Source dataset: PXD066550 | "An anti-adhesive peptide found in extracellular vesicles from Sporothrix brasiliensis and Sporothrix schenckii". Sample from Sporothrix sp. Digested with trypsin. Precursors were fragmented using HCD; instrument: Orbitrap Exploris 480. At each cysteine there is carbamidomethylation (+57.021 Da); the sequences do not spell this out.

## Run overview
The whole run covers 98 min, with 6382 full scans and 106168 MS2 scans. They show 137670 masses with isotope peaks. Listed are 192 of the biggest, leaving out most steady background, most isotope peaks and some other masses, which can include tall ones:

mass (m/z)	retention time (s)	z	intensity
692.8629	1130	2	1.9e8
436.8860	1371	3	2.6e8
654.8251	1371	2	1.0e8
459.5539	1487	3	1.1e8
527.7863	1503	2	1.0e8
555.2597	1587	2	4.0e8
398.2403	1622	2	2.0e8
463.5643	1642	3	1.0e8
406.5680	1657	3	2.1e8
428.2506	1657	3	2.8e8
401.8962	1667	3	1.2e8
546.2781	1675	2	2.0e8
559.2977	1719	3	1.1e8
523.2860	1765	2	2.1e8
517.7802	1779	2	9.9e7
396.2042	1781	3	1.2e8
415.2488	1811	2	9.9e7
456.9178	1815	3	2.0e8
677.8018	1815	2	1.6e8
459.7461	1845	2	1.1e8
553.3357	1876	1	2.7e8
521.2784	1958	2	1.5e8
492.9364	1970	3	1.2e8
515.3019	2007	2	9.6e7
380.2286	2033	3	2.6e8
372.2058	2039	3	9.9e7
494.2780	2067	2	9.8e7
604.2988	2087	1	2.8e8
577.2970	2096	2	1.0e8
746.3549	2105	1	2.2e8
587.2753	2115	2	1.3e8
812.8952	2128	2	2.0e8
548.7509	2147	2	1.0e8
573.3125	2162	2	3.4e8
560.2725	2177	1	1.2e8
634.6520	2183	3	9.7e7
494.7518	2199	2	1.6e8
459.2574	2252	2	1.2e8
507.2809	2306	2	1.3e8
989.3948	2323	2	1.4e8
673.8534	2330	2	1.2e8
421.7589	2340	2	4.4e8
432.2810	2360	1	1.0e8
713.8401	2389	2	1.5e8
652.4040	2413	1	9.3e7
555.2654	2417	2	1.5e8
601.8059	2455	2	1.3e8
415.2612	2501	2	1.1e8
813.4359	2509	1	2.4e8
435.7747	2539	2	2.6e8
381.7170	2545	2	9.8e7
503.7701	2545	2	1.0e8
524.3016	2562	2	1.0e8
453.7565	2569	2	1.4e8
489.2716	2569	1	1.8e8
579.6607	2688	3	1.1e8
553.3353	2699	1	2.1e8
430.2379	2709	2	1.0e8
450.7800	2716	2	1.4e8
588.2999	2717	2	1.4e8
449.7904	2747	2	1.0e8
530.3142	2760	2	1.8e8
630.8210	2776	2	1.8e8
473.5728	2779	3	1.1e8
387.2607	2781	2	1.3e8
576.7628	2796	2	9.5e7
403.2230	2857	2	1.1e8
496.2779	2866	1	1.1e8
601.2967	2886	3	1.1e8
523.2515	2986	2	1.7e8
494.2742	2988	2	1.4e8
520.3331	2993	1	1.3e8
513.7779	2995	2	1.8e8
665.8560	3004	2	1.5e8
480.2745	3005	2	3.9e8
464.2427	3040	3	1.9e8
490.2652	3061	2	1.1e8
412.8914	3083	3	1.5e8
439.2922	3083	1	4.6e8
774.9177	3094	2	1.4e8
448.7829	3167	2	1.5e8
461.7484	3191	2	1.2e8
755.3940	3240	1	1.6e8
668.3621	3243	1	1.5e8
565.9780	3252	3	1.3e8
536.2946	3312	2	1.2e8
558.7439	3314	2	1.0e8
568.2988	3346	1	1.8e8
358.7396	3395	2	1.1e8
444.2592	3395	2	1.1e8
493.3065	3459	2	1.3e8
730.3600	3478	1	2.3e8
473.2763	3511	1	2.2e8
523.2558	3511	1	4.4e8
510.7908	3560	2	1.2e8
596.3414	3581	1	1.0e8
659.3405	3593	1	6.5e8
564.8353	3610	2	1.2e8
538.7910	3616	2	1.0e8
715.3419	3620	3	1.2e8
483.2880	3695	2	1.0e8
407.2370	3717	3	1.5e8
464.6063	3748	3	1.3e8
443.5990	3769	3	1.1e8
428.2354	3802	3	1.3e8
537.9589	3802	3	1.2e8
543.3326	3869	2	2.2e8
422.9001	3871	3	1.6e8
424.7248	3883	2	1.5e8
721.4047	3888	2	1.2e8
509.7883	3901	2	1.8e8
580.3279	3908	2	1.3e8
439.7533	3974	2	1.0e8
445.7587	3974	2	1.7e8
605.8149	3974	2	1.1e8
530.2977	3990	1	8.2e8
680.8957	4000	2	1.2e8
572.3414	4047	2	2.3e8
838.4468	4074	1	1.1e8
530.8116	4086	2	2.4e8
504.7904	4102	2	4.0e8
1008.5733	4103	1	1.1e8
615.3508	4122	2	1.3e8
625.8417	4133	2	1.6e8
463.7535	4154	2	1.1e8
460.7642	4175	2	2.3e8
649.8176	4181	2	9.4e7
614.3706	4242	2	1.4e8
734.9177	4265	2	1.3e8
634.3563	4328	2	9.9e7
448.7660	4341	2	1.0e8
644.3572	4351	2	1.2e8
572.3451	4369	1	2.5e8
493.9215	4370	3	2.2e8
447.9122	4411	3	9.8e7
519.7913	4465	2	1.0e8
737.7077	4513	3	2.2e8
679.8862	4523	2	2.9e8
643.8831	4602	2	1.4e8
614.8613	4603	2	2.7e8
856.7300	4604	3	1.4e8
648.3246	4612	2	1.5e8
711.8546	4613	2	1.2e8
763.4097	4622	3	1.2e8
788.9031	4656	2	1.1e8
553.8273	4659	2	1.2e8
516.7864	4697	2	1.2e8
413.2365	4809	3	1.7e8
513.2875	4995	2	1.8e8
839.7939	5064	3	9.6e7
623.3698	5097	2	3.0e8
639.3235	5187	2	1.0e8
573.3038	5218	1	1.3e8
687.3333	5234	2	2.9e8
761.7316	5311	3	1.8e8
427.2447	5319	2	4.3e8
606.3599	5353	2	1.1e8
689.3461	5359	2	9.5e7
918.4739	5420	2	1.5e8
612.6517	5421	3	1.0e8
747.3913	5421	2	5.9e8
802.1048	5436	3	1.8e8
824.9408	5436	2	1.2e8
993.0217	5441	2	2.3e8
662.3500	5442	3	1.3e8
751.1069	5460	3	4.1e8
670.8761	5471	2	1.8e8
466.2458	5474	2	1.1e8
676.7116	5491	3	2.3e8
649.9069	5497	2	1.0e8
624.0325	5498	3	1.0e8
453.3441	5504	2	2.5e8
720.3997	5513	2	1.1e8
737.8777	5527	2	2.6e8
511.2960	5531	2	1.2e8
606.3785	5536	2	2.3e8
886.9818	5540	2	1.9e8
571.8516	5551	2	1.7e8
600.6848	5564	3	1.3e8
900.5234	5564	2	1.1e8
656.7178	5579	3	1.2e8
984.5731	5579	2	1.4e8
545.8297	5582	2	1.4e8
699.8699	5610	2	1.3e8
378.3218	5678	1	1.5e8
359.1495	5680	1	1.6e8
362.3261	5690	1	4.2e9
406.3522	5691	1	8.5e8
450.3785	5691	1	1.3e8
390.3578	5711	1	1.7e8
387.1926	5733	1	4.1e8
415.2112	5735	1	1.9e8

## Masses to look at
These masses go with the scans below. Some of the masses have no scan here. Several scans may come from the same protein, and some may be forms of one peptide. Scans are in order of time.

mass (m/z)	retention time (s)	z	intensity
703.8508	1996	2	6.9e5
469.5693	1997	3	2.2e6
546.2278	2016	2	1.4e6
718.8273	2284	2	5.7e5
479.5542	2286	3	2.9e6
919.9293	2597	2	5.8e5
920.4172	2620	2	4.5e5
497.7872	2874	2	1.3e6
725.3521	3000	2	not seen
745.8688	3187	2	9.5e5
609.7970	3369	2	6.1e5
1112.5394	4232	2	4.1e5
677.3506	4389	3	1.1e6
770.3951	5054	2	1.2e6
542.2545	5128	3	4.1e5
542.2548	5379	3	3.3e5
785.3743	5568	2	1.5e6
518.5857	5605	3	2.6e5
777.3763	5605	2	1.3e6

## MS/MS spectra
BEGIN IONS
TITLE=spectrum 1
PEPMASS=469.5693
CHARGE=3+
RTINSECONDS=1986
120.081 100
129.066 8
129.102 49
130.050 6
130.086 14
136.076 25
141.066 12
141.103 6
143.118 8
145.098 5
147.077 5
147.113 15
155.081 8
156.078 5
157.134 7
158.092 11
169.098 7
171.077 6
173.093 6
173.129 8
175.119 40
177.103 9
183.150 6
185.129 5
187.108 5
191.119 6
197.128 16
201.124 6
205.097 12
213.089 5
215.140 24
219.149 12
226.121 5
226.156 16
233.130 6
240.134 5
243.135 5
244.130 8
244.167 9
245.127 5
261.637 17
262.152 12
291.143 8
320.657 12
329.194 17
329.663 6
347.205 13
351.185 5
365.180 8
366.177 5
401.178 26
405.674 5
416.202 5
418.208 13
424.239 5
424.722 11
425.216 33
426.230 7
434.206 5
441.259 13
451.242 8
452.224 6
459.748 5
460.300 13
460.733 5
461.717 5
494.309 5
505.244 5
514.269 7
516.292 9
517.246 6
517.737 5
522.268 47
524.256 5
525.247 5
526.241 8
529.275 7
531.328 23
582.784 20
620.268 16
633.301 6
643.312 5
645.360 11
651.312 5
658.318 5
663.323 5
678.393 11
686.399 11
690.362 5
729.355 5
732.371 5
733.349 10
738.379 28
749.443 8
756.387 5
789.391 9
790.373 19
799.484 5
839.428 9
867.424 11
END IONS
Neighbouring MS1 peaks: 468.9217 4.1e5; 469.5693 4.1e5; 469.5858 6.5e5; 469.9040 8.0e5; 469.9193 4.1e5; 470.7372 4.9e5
Fragment annotation: 175.119 is y1 +R, 262.152 is y2 +S, 425.216 is y3 +Y, 522.268 is y4 +P, 261.637 is y4++, 651.312 is y5 +E, 526.241 is y8++ +RED, 582.784 is y9++ +I, 243.135 is b2 +EI, 756.387 is b6, 158.092 is y1-NH3, 245.127 is y2-NH3, 505.244 is y4-NH3, 633.301 is y5-H2O, 517.246 is y8-H2O++, 517.737 is y8-NH3++, 494.309 is b4-H2O, 738.379 is b6-H2O, 867.424 is b7-H2O, 215.140 is a2, 401.178 is int RED, 136.076 is imm(Y)
Best match: EIIREDEPYSR
Confidence: firm
Other possibilities: -
From: 1,3-beta-glucan synthase (FKS1, A0ABP0BC61, Sporothrix eucalyptigena)

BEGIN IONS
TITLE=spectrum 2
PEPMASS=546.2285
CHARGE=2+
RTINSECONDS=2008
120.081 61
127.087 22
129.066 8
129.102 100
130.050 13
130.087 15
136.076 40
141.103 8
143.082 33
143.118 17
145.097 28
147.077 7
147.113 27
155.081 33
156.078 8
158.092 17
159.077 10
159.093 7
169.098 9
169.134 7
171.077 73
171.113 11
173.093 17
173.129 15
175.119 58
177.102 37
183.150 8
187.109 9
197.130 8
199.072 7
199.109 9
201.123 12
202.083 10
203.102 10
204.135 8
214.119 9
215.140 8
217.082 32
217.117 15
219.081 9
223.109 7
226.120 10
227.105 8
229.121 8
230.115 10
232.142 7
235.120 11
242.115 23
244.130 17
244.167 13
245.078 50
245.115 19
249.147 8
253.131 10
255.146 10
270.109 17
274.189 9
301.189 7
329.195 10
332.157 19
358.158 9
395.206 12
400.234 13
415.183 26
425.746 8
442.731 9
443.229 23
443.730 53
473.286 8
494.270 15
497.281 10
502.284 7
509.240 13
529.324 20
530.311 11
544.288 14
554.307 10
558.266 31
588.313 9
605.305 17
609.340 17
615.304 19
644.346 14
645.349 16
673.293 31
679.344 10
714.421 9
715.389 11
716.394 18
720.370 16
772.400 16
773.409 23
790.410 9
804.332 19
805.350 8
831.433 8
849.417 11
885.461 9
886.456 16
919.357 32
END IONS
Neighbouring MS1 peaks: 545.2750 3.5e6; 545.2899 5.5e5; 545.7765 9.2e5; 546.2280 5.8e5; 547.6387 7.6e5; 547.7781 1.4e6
Fragment annotation: 175.119 is y1 +R, 232.142 is y2 +G, 395.206 is y3 +Y, 558.266 is y4 +Y, 673.293 is y5 +D, 804.332 is y6 +M, 919.357 is y7 +D, 173.093 is b2 +AT, 158.092 is y1-NH3, 155.081 is b2-H2O, 270.109 is b3-H2O, 145.097 is a2, 136.076 is imm(Y)
Best match: ATDMDYYGR
Confidence: firm
Other possibilities: -
From: 1,3-beta-glucan synthase (FKS1, A0ABP0BC61, Sporothrix eucalyptigena)

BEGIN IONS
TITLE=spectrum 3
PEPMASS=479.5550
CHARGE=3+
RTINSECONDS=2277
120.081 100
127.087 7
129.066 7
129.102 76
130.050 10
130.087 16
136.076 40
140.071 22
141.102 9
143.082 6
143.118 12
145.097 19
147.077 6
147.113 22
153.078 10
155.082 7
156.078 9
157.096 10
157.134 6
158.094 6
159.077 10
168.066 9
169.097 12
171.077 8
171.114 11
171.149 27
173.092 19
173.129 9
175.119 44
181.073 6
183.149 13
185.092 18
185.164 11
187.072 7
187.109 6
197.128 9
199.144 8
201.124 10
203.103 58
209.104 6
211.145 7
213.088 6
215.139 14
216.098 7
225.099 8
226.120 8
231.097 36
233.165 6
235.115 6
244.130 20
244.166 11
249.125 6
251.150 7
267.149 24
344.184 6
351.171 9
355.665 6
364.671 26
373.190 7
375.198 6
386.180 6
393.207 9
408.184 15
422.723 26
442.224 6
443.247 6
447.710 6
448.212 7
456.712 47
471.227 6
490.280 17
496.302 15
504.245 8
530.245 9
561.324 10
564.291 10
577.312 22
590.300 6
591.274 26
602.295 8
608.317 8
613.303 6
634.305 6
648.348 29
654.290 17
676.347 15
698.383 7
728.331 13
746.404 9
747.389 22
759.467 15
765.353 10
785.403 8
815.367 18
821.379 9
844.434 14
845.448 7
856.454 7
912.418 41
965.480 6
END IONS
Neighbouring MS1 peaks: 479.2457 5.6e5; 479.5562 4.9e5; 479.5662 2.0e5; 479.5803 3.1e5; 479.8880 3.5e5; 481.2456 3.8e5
Fragment annotation: 175.119 is y1 +R, 375.198 is y3 +AE, 504.245 is y4 +E, 591.274 is y5 +S, 728.331 is y6 +H, 364.671 is y6++, 815.367 is y7 +S, 408.184 is y7++, 912.418 is y8 +P, 456.712 is y8++, 530.245 is y9++ +F, 231.097 is b2 +TE, 158.094 is y1-NH3, 355.665 is y6-H2O++, 447.710 is y8-H2O++, 213.088 is b2-H2O, 203.103 is a2, 120.081 is imm(F)
Best match: TEFFPSHSEAER
Confidence: firm
Other possibilities: -
From: 1,3-beta-glucan synthase (FKS1, A0ABP0BC61, Sporothrix eucalyptigena)

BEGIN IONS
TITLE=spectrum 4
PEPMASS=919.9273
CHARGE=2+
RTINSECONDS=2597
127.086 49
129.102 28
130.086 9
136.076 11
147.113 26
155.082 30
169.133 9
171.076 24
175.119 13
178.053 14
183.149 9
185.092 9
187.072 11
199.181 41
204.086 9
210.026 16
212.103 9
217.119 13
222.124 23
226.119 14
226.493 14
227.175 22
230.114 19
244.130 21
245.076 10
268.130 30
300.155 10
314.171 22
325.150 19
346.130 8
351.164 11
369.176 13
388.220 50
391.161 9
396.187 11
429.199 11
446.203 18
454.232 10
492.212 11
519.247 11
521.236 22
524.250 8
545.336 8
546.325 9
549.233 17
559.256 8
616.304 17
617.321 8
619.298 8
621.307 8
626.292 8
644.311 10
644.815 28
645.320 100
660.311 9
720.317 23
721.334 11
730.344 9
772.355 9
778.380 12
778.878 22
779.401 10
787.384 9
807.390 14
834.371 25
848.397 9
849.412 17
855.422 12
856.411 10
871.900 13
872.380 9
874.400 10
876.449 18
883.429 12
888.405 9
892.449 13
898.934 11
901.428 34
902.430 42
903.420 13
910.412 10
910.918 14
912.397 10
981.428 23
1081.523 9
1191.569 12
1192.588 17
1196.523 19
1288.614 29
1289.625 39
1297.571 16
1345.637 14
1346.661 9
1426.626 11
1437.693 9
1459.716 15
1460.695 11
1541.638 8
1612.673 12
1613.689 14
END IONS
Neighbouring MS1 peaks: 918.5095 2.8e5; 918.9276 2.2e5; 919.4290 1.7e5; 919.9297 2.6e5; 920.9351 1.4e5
Fragment annotation: 147.113 is y1 +K, 519.247 is y4 +DQE, 720.317 is y7 +GGS, 834.371 is y8 +N, 981.428 is y9 +F, 1196.523 is y11 +SQ, 1297.571 is y12 +T, 1426.626 is y13 +E, 1541.638 is y14 +D, 1612.673 is y15 +A, 227.175 is b2 +IL, 129.102 is y1-H2O, 130.086 is y1-NH3, 199.181 is a2, 910.918 is parent-H2O++, 1613.689 is y15 isotope
Best match: ILADETSQFNGGSDQEK
Confidence: firm
Other possibilities: -
From: 1,3-beta-glucan synthase (FKS1, A0ABP0BC61, Sporothrix eucalyptigena)

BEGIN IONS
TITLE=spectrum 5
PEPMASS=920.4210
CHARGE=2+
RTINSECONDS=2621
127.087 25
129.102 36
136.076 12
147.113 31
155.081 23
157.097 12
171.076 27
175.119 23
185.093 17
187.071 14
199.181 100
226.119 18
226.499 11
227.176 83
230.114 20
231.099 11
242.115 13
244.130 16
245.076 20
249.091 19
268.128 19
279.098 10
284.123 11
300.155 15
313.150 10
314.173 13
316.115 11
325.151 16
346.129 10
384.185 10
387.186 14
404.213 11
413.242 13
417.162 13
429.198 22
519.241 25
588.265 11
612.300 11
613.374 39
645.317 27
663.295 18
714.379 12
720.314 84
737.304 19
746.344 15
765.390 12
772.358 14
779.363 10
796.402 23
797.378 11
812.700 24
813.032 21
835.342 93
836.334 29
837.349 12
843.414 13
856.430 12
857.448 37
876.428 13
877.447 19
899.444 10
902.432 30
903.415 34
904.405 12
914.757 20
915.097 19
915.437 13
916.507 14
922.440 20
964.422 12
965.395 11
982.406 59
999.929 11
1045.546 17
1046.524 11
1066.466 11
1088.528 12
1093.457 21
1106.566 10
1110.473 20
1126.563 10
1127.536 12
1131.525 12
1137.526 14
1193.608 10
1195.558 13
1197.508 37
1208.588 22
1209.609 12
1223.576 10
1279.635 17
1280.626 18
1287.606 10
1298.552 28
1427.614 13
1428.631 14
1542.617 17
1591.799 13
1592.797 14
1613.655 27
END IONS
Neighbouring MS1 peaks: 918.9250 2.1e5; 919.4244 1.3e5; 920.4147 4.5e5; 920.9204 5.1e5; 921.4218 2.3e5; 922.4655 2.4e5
Against scan 4, the neutral mass is about 0.99 Da heavier. Recurring here: scan 4's b2, y1, y4 and y7. Shifted by that mass: scan 4's y8 to 835.342, y9 to 982.406, y11 to 1197.508, y12 to 1298.552, y14 to 1542.617.
Fragment annotation: 147.113 is y1 +K, 404.213 is y3 +QE, 519.241 is y4 +D, 663.295 is y6 +GS, 720.314 is y7 +G, 835.342 is y8 +N[+0.9840], 982.406 is y9 +F, 1110.473 is y10 +Q, 1197.508 is y11 +S, 1298.552 is y12 +T, 1542.617 is y14 +DE, 1613.655 is y15 +A, 227.176 is b2 +IL, 413.242 is b4 +AD, 129.102 is y1-H2O, 387.186 is y3-NH3, 588.265 is y5-H2O, 965.395 is y9-NH3, 1093.457 is y10-NH3, 199.181 is a2, 300.155 is int LAD, 316.115 is int ADE, 417.162 is int ADET, 429.198 is int LADE
Best match: ILADETSQFN[+0.9840]GGSDQEK
Confidence: firm
Other possibilities: -
From: 1,3-beta-glucan synthase (FKS1, A0ABP0BC61, Sporothrix eucalyptigena)

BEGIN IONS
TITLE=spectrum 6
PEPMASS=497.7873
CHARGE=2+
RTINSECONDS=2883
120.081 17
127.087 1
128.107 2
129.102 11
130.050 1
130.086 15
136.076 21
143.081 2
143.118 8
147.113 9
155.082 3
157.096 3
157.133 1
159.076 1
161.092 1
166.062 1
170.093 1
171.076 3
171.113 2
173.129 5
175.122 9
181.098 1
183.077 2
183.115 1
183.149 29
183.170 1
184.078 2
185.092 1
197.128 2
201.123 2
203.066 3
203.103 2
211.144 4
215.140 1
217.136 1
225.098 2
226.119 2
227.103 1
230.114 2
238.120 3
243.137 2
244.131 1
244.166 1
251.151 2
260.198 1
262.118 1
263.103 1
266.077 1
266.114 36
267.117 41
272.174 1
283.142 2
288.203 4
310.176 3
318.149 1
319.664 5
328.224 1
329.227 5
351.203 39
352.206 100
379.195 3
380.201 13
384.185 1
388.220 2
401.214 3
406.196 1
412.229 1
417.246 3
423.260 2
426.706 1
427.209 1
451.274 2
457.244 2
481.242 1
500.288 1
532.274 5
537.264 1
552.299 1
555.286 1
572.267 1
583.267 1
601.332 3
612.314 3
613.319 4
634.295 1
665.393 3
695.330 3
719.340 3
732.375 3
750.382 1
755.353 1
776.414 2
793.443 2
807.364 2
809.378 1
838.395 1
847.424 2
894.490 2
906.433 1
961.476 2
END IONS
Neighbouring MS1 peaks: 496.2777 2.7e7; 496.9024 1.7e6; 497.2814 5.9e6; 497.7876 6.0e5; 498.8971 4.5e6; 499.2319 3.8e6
Fragment annotation: 147.113 is y1 +K, 260.198 is y2 +L, 423.260 is y3 +Y, 552.299 is y4 +E, 665.393 is y5 +L, 793.443 is y6 +Q, 894.490 is y7 +T, 201.123 is b2 +VT, 129.102 is y1-H2O, 130.086 is y1-NH3, 776.414 is y6-NH3, 388.220 is y6-H2O++, 183.115 is b2-H2O, 173.129 is a2, 136.076 is imm(Y)
Best match: VTQLEYLK via the M+1 peak
Confidence: good
Other possibilities: -
From: 1,3-beta-glucan synthase (FKS1, A0ABP0BC61, Sporothrix eucalyptigena)

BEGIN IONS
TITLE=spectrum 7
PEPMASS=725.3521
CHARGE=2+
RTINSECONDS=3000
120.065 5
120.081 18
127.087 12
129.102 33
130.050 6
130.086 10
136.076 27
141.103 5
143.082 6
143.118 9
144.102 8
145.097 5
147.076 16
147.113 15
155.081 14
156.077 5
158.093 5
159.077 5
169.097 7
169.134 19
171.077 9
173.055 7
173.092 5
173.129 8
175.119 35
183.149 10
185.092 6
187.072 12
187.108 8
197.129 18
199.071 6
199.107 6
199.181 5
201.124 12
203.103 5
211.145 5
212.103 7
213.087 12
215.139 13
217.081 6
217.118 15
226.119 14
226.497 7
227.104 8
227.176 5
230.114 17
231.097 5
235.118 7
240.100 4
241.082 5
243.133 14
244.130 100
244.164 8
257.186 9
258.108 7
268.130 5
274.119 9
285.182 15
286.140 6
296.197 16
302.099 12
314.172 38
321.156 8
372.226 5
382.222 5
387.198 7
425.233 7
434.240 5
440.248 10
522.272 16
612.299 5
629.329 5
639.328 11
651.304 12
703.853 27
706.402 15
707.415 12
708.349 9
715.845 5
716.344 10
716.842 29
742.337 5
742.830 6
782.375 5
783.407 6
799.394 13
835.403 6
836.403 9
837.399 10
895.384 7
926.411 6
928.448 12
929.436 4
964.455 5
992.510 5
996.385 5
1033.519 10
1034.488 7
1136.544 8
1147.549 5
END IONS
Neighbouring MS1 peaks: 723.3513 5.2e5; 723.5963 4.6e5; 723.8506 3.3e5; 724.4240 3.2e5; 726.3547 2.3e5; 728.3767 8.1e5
Relative to scan 1, the neutral mass is about 43.00 Da heavier. Shared peaks include scan 1's y1, y4 and y5. Shifted by that mass: scan 1's b2 to 286.140, b6 to 799.394.
Fragment annotation: 175.119 is y1 +R, 522.272 is y4 +PYS, 651.304 is y5 +E, 895.384 is y7 +ED, 639.328 is y10++ +IIR, 173.055 is b1 +[+43.0058]-E, 286.140 is b2 +I, 799.394 is b6, 928.448 is b7 +E, 158.093 is y1-NH3, 1147.549 is y9-NH3, 268.130 is b2-H2O, 782.375 is b6-NH3, 716.344 is parent-H2O++, 716.842 is parent-NH3++, 136.076 is imm(Y)
Best match: [+43.0058]-EIIREDEPYSR
Confidence: fair
Other possibilities: -
From: 1,3-beta-glucan synthase (FKS1, A0ABP0BC61, Sporothrix eucalyptigena), if the peptide is right

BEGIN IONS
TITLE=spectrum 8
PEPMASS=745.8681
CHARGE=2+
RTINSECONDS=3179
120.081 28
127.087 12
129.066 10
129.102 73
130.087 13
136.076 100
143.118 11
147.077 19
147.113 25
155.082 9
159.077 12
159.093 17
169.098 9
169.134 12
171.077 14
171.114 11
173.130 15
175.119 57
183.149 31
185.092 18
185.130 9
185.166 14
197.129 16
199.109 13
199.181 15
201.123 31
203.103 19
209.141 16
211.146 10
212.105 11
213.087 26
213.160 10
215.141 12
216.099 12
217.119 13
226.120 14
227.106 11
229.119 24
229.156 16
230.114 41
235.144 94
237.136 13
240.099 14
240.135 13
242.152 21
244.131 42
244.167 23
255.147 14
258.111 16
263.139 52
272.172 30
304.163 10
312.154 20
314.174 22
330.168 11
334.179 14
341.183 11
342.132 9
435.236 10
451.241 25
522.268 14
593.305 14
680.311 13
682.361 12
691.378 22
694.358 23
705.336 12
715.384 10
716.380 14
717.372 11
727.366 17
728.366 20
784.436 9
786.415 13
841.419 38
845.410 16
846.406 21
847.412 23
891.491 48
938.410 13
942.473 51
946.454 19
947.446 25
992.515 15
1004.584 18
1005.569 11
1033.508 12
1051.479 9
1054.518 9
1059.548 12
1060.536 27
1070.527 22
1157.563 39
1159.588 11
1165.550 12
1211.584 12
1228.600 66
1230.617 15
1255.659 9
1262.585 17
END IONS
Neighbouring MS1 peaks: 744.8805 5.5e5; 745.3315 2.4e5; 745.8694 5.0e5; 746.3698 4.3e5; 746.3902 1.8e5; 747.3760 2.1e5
Fragment annotation: 175.119 is y1 +R, 272.172 is y2 +P, 435.236 is y3 +Y, 522.268 is y4 +S, 593.305 is y5 +A, 694.358 is y6 +T, 841.419 is y7 +F, 942.473 is y8 +T, 1070.527 is y9 +Q, 1157.563 is y10 +S, 1228.600 is y11 +A, 263.139 is b2 +YV, 334.179 is b3 +A, 255.147 is y2-NH3, 1211.584 is y11-NH3, 235.144 is a2, 120.081 is imm(F), 136.076 is imm(Y)
Best match: YVASQTFTASYPR
Confidence: firm
Other possibilities: -
From: 1,3-beta-glucan synthase (FKS1, A0ABP0BC61, Sporothrix eucalyptigena)

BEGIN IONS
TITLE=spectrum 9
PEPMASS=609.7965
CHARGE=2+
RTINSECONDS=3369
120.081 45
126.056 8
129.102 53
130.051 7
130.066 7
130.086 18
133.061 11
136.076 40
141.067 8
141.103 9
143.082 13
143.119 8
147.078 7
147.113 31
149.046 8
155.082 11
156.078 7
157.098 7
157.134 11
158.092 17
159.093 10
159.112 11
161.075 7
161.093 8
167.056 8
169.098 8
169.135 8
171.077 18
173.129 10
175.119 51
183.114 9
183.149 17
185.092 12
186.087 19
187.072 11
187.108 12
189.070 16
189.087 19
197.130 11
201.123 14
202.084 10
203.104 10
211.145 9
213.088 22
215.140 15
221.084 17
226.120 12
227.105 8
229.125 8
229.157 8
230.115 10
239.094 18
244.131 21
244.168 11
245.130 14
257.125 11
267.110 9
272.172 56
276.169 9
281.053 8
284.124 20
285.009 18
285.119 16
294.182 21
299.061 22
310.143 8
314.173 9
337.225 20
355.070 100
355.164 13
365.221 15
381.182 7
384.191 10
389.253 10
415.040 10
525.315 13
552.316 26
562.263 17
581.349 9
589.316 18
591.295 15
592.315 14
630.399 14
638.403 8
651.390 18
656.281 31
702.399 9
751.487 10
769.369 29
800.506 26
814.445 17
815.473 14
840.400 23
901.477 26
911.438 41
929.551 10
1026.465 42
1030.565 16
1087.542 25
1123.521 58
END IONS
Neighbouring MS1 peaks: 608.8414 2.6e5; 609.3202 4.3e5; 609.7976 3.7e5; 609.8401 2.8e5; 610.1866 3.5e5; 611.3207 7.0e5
Fragment annotation: 175.119 is y1 +R, 276.169 is y2 +T, 389.253 is y3 +L, 552.316 is y4 +Y, 651.390 is y5 +V, 814.445 is y6 +Y, 901.477 is y7 +S, 1087.542 is y9 +GE, 189.070 is b2 +MG, 158.092 is y1-NH3, 1026.465 is b9-H2O, 161.075 is a2, 136.076 is imm(Y)
Best match: MGESYVYLTR
Confidence: firm
Other possibilities: -
From: 1,3-beta-glucan synthase (FKS1, A0ABP0BC61, Sporothrix eucalyptigena)

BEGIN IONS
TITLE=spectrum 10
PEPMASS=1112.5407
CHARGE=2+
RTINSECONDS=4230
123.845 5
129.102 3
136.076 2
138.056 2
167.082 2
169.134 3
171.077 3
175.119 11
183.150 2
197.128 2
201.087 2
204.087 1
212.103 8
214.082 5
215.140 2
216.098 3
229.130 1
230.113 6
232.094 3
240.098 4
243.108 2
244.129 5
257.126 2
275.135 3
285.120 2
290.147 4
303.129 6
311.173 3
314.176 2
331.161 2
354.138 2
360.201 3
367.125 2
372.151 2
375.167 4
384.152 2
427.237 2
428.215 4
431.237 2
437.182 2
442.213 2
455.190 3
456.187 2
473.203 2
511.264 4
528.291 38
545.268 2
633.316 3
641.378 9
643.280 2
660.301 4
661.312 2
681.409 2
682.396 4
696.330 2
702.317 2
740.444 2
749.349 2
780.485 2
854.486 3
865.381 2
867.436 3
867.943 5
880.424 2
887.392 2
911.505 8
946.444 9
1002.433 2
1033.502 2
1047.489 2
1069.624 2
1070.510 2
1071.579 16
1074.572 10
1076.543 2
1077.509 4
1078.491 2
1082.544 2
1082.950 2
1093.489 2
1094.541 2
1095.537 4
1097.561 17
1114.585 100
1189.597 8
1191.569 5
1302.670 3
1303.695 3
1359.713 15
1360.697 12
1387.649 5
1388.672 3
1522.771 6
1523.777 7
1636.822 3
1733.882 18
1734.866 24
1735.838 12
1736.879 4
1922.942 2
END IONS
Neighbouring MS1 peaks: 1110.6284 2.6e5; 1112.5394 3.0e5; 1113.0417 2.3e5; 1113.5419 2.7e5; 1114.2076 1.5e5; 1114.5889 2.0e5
Fragment annotation: 175.119 is y1 +R, 360.201 is y3 +GQ, 431.237 is y4 +A, 528.291 is y5 +P, 641.378 is y6 +L, 740.444 is y7 +V, 854.486 is y8 +N, 911.505 is y9 +G, 1074.572 is y10 +Y, 1189.597 is y11 +D, 1302.670 is y12 +L, 1359.713 is y13 +G, 1522.771 is y14 +Y, 1636.822 is y15 +N, 1733.882 is y16 +P, 867.436 is y16++, 232.094 is b3 +SSG, 303.129 is b4 +A, 702.317 is b8, 865.381 is b9 +Y, 511.264 is y5-NH3, 214.082 is b3-H2O, 285.120 is b4-H2O, 372.151 is b5-H2O, 473.203 is b6-H2O, 275.135 is a4, 216.098 is int SGA, 257.126 is int AGQ, 375.167 is int PNY, 660.301 is int PNYGLD, 136.076 is imm(Y), 867.943 is y16++ isotope, 1523.777 is y14 isotope
Best match: SSGASTPNYGLDYGNVLPAGQR
Confidence: firm
Other possibilities: -
From: 1,3-beta-glucan synthase (FKS1, A0ABP0BC61, Sporothrix eucalyptigena)

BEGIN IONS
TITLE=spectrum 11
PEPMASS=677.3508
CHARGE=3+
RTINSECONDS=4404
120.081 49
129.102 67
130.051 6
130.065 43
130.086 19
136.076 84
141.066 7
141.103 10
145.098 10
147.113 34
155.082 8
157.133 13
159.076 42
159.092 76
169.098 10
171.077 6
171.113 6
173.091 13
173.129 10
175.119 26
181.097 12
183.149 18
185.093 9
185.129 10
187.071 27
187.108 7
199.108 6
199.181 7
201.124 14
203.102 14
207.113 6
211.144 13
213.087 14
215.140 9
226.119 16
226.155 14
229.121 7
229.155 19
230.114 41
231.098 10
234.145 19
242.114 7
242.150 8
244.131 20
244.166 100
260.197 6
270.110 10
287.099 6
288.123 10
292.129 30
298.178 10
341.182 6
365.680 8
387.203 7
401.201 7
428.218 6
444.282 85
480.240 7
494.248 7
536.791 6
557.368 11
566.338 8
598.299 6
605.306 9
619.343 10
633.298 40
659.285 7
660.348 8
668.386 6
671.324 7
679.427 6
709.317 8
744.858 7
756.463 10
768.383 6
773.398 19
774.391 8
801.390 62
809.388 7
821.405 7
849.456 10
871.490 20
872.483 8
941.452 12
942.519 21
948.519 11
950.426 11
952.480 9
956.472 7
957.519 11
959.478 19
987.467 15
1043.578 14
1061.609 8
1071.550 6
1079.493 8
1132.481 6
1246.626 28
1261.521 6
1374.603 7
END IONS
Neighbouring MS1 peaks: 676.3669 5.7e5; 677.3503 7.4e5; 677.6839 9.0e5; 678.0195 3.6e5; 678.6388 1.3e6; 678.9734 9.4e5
Fragment annotation: 147.113 is y1 +K, 234.145 is y2 +S, 444.282 is y4 +PL, 557.368 is y5 +I, 756.463 is y7 +AQ, 871.490 is y8 +D, 942.519 is y9 +A, 1043.578 is y10 +T, 633.298 is b5, 365.680 is b6++ +P, 801.390 is b7 +A, 401.201 is b7++, 987.467 is b8 +W, 129.102 is y1-H2O, 130.086 is y1-NH3, 605.306 is a5, 773.398 is a7, 959.478 is a8, 298.178 is int PLS, 428.218 is int DAQI, 136.076 is imm(Y), 159.092 is imm(W)
Best match: SREPYPAWTADAQIPLSK
Confidence: firm
Other possibilities: -
From: 1,3-beta-glucan synthase (FKS1, A0ABP0BC61, Sporothrix eucalyptigena)

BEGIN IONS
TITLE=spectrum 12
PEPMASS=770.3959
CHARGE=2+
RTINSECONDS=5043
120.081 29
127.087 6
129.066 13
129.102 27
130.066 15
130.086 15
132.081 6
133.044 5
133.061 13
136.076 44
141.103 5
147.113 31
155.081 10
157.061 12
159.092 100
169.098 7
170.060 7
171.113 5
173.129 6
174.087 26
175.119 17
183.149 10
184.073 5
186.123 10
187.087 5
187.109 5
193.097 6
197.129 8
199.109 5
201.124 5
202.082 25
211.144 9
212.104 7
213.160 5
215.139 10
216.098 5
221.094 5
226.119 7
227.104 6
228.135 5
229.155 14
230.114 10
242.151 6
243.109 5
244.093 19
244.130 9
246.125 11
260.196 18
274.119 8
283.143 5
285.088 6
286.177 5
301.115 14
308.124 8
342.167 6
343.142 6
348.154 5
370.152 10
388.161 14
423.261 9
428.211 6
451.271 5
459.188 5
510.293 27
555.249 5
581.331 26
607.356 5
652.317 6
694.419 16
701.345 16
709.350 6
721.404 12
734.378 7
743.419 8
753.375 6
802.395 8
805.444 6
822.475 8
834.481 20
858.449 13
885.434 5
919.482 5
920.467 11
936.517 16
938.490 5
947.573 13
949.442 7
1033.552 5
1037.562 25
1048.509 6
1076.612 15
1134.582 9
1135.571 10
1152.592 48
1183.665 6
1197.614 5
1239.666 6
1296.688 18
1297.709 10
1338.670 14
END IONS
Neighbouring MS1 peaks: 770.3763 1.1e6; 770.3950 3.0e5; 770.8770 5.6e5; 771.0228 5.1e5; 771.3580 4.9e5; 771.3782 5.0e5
Fragment annotation: 175.119 is y1 +R, 451.271 is y3 +YI, 607.356 is y5 +GV, 721.404 is y6 +N, 834.481 is y7 +L, 947.573 is y8 +I, 1076.612 is y9 +E, 1239.666 is y10 +Y, 1296.688 is y11 +G, 244.093 is b2 +DQ, 301.115 is b3 +G, 216.098 is a2, 136.076 is imm(Y)
Best match: DQGYEILNGVYIR
Confidence: firm
Other possibilities: -
From: 1,3-beta-glucan synthase (FKS1, A0ABP0BC61, Sporothrix eucalyptigena)

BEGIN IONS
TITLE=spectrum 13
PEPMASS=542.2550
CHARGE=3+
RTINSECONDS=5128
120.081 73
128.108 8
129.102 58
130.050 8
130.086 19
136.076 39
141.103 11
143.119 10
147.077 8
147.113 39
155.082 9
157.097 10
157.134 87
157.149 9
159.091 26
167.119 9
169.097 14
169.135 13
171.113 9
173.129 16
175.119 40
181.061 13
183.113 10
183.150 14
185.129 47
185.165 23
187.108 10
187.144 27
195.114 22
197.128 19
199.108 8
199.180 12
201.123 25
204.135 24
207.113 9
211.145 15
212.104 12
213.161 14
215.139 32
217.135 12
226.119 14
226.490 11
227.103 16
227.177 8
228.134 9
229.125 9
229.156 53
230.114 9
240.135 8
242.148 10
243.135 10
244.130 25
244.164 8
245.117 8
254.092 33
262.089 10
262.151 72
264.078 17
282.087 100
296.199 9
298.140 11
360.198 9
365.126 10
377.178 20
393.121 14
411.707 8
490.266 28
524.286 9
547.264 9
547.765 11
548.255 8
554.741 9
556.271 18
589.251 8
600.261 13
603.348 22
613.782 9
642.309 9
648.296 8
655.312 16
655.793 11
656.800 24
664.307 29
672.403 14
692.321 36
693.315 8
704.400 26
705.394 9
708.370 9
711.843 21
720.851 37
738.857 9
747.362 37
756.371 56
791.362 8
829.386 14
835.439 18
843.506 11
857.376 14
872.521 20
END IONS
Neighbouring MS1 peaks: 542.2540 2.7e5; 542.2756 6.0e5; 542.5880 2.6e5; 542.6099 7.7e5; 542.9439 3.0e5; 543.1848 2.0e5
Fragment annotation: 175.119 is y1 +R, 262.151 is y2 +S, 377.178 is y3 +D, 490.266 is y4 +L, 603.348 is y5 +L, 704.400 is y6 +T, 835.439 is y7 +M, 262.089 is b2 +NM[+15.9949], 136.076 is imm(Y)
Best match: NM[+15.9949]YDHLMTLLDSR
Confidence: good
Other possibilities: -
From: 1,3-beta-glucan synthase (FKS1, A0ABP0BC61, Sporothrix eucalyptigena)

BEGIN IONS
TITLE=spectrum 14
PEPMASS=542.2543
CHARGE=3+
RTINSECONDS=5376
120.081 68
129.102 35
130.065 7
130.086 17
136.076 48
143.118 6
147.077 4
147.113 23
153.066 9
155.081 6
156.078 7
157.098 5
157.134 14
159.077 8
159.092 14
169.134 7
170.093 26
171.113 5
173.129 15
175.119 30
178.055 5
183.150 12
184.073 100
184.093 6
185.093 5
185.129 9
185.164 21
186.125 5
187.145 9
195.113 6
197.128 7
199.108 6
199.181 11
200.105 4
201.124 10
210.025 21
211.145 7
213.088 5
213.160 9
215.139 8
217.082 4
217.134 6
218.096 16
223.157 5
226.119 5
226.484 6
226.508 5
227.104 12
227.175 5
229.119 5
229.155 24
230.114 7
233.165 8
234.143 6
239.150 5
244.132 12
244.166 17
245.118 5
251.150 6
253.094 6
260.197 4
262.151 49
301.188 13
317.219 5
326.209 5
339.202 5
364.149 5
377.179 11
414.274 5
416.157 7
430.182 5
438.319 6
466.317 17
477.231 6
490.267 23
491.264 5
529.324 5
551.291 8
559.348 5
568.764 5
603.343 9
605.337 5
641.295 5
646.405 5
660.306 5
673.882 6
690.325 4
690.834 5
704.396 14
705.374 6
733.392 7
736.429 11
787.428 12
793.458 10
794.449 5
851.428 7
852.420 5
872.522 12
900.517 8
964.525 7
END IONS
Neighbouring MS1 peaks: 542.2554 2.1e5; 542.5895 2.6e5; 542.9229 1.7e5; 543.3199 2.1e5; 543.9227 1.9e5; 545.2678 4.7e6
The same precursor as scan 13, but 4 min later. A modification may sit on another residue here, which would move the fragments between the two sites. The peaks in common include that scan's y1, y2, y3, y4, y5 and y6.
Fragment annotation: 175.119 is y1 +R, 262.151 is y2 +S, 377.179 is y3 +D, 490.267 is y4 +L, 603.343 is y5 +L, 704.396 is y6 +T, 851.428 is y7 +M[+15.9949], 964.525 is y8 +L, 551.291 is y9++ +H, 690.325 is y11++ +YD, 787.428 is y7-CH4SO, 900.517 is y8-CH4SO, 218.096 is a2, 416.157 is int YDH, 136.076 is imm(Y)
Best match: NMYDHLM[+15.9949]TLLDSR
Confidence: firm
Other possibilities: -
From: 1,3-beta-glucan synthase (FKS1, A0ABP0BC61, Sporothrix eucalyptigena)

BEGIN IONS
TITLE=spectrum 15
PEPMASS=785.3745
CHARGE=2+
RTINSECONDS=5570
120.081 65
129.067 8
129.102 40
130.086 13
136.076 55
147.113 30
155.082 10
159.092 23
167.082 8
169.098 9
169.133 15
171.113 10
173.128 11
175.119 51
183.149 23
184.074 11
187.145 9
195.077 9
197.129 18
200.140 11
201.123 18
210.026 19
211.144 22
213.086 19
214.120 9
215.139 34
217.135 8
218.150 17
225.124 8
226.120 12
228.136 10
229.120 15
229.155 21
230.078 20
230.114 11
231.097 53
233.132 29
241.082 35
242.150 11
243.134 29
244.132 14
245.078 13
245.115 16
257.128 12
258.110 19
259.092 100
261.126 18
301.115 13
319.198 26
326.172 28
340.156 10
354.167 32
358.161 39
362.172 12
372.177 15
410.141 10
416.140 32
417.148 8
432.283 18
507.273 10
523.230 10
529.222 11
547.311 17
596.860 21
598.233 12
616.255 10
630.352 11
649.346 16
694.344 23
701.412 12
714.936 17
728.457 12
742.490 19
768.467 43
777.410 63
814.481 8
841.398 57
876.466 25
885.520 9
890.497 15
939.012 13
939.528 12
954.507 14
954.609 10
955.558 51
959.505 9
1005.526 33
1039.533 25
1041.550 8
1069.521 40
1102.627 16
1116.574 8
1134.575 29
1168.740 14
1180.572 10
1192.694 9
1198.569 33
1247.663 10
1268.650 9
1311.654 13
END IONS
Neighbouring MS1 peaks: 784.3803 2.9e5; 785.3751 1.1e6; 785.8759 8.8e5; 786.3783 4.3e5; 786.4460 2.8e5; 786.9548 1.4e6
Fragment annotation: 147.113 is y1 +K, 218.150 is y2 +A, 319.198 is y3 +T, 432.283 is y4 +L, 547.311 is y5 +D, 694.344 is y6 +M[+15.9949], 954.507 is y8 +IF, 1069.521 is y9 +D, 1198.569 is y10 +E, 1311.654 is y11 +I, 259.092 is b2 +EE, 372.177 is b3 +I, 616.255 is b5 +ED, 129.102 is y1-H2O, 130.086 is y1-NH3, 200.140 is y2-H2O, 201.123 is y2-NH3, 777.410 is y7-CH4SO, 890.497 is y8-CH4SO, 1005.526 is y9-CH4SO, 1134.575 is y10-CH4SO, 1180.572 is y10-H2O, 241.082 is b2-H2O, 354.167 is b3-H2O, 598.233 is b5-H2O, 231.097 is a2, 358.161 is int IED, 410.141 is int FM[+15.9949]D, 120.081 is imm(F)
Best match: EEIEDIFM[+15.9949]DLTAK
Confidence: firm
Other possibilities: -
From: 1,3-beta-glucan synthase (FKS1, A0ABP0BC61, Sporothrix eucalyptigena)

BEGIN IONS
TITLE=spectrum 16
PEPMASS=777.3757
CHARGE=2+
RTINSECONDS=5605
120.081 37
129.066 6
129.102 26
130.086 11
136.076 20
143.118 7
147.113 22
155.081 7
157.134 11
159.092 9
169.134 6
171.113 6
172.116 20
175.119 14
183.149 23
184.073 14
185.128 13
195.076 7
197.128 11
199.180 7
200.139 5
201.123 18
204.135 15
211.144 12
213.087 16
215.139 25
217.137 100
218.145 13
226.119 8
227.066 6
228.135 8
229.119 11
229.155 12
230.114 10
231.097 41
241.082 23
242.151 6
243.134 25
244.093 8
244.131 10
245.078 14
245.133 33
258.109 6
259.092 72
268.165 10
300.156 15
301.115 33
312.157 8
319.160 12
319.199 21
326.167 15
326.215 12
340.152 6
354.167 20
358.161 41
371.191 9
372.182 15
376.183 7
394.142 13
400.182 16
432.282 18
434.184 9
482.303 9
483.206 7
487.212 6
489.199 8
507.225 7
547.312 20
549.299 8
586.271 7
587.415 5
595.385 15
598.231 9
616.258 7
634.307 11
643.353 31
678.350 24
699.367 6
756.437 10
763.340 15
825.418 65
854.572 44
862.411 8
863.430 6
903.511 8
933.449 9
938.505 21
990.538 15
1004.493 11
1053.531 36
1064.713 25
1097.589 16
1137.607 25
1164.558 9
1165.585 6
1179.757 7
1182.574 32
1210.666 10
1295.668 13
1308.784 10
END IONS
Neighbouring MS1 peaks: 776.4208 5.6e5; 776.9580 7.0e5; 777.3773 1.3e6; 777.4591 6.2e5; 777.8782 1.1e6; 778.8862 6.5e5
Compared with scan 15, the neutral mass is about 16.00 Da lighter. Recurring here: that scan's b2, b3, y1, y3, y4 and y5. Shifted by that mass: that scan's y6 to 678.350, y8 to 938.505, y9 to 1053.531, y10 to 1182.574, y11 to 1295.668.
Fragment annotation: 147.113 is y1 +K, 319.199 is y3 +TA, 432.282 is y4 +L, 547.312 is y5 +D, 678.350 is y6 +M, 825.418 is y7 +F, 938.505 is y8 +I, 1053.531 is y9 +D, 1182.574 is y10 +E, 1295.668 is y11 +I, 259.092 is b2 +EE, 372.182 is b3 +I, 129.102 is y1-H2O, 130.086 is y1-NH3, 200.139 is y2-H2O, 201.123 is y2-NH3, 1164.558 is y10-H2O, 241.082 is b2-H2O, 354.167 is b3-H2O, 483.206 is b4-H2O, 598.231 is b5-H2O, 231.097 is a2, 340.152 is int IED-H2O, 358.161 is int IED, 394.142 is int FMD, 507.225 is int DIFM, 120.081 is imm(F)
Best match: EEIEDIFMDLTAK
Confidence: firm
Other possibilities: -
From: 1,3-beta-glucan synthase (FKS1, A0ABP0BC61, Sporothrix eucalyptigena)
Likely co-fragmented peptide: MIEDPIPAVTLLIK, charge 2, m/z 776.96; its peaks: 245.133 is b2, 489.199 is b4, 587.415 is y5, 854.572 is y8, 1064.713 is y10, 1308.784 is y12

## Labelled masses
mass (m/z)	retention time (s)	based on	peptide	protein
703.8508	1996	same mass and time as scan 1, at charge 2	EIIREDEPYSR	FKS1
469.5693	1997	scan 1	EIIREDEPYSR	FKS1
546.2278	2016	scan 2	ATDMDYYGR	FKS1
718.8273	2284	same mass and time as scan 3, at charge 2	TEFFPSHSEAER	FKS1
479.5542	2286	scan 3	TEFFPSHSEAER	FKS1
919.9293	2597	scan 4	ILADETSQFNGGSDQEK	FKS1
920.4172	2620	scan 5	ILADETSQFN[+0.9840]GGSDQEK	FKS1
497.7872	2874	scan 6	VTQLEYLK via the M+1 peak	FKS1
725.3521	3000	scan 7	[+43.0058]-EIIREDEPYSR (uncertain)	FKS1, if the peptide is right
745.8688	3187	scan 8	YVASQTFTASYPR	FKS1
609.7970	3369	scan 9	MGESYVYLTR	FKS1
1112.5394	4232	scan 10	SSGASTPNYGLDYGNVLPAGQR	FKS1
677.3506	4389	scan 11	SREPYPAWTADAQIPLSK	FKS1
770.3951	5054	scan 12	DQGYEILNGVYIR	FKS1
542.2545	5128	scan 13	NM[+15.9949]YDHLMTLLDSR	FKS1
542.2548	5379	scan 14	NMYDHLM[+15.9949]TLLDSR	FKS1
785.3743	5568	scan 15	EEIEDIFM[+15.9949]DLTAK	FKS1
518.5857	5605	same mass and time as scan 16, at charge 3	EEIEDIFMDLTAK	FKS1
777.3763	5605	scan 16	EEIEDIFMDLTAK	FKS1

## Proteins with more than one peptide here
- Scans 1, 2, 3, 4, 5, 6, 8, 9, 10, 11, 12, 13, 14, 15 and 16: 12 peptides of 1,3-beta-glucan synthase (FKS1, A0ABP0BC61, Sporothrix eucalyptigena). These scans cover residues 138-146, 180-232, 242-254, 417-429, 656-668, 689-698, 863-874, 916-934 and 950-966 of its 1940 residues. Scan 7 may belong here too.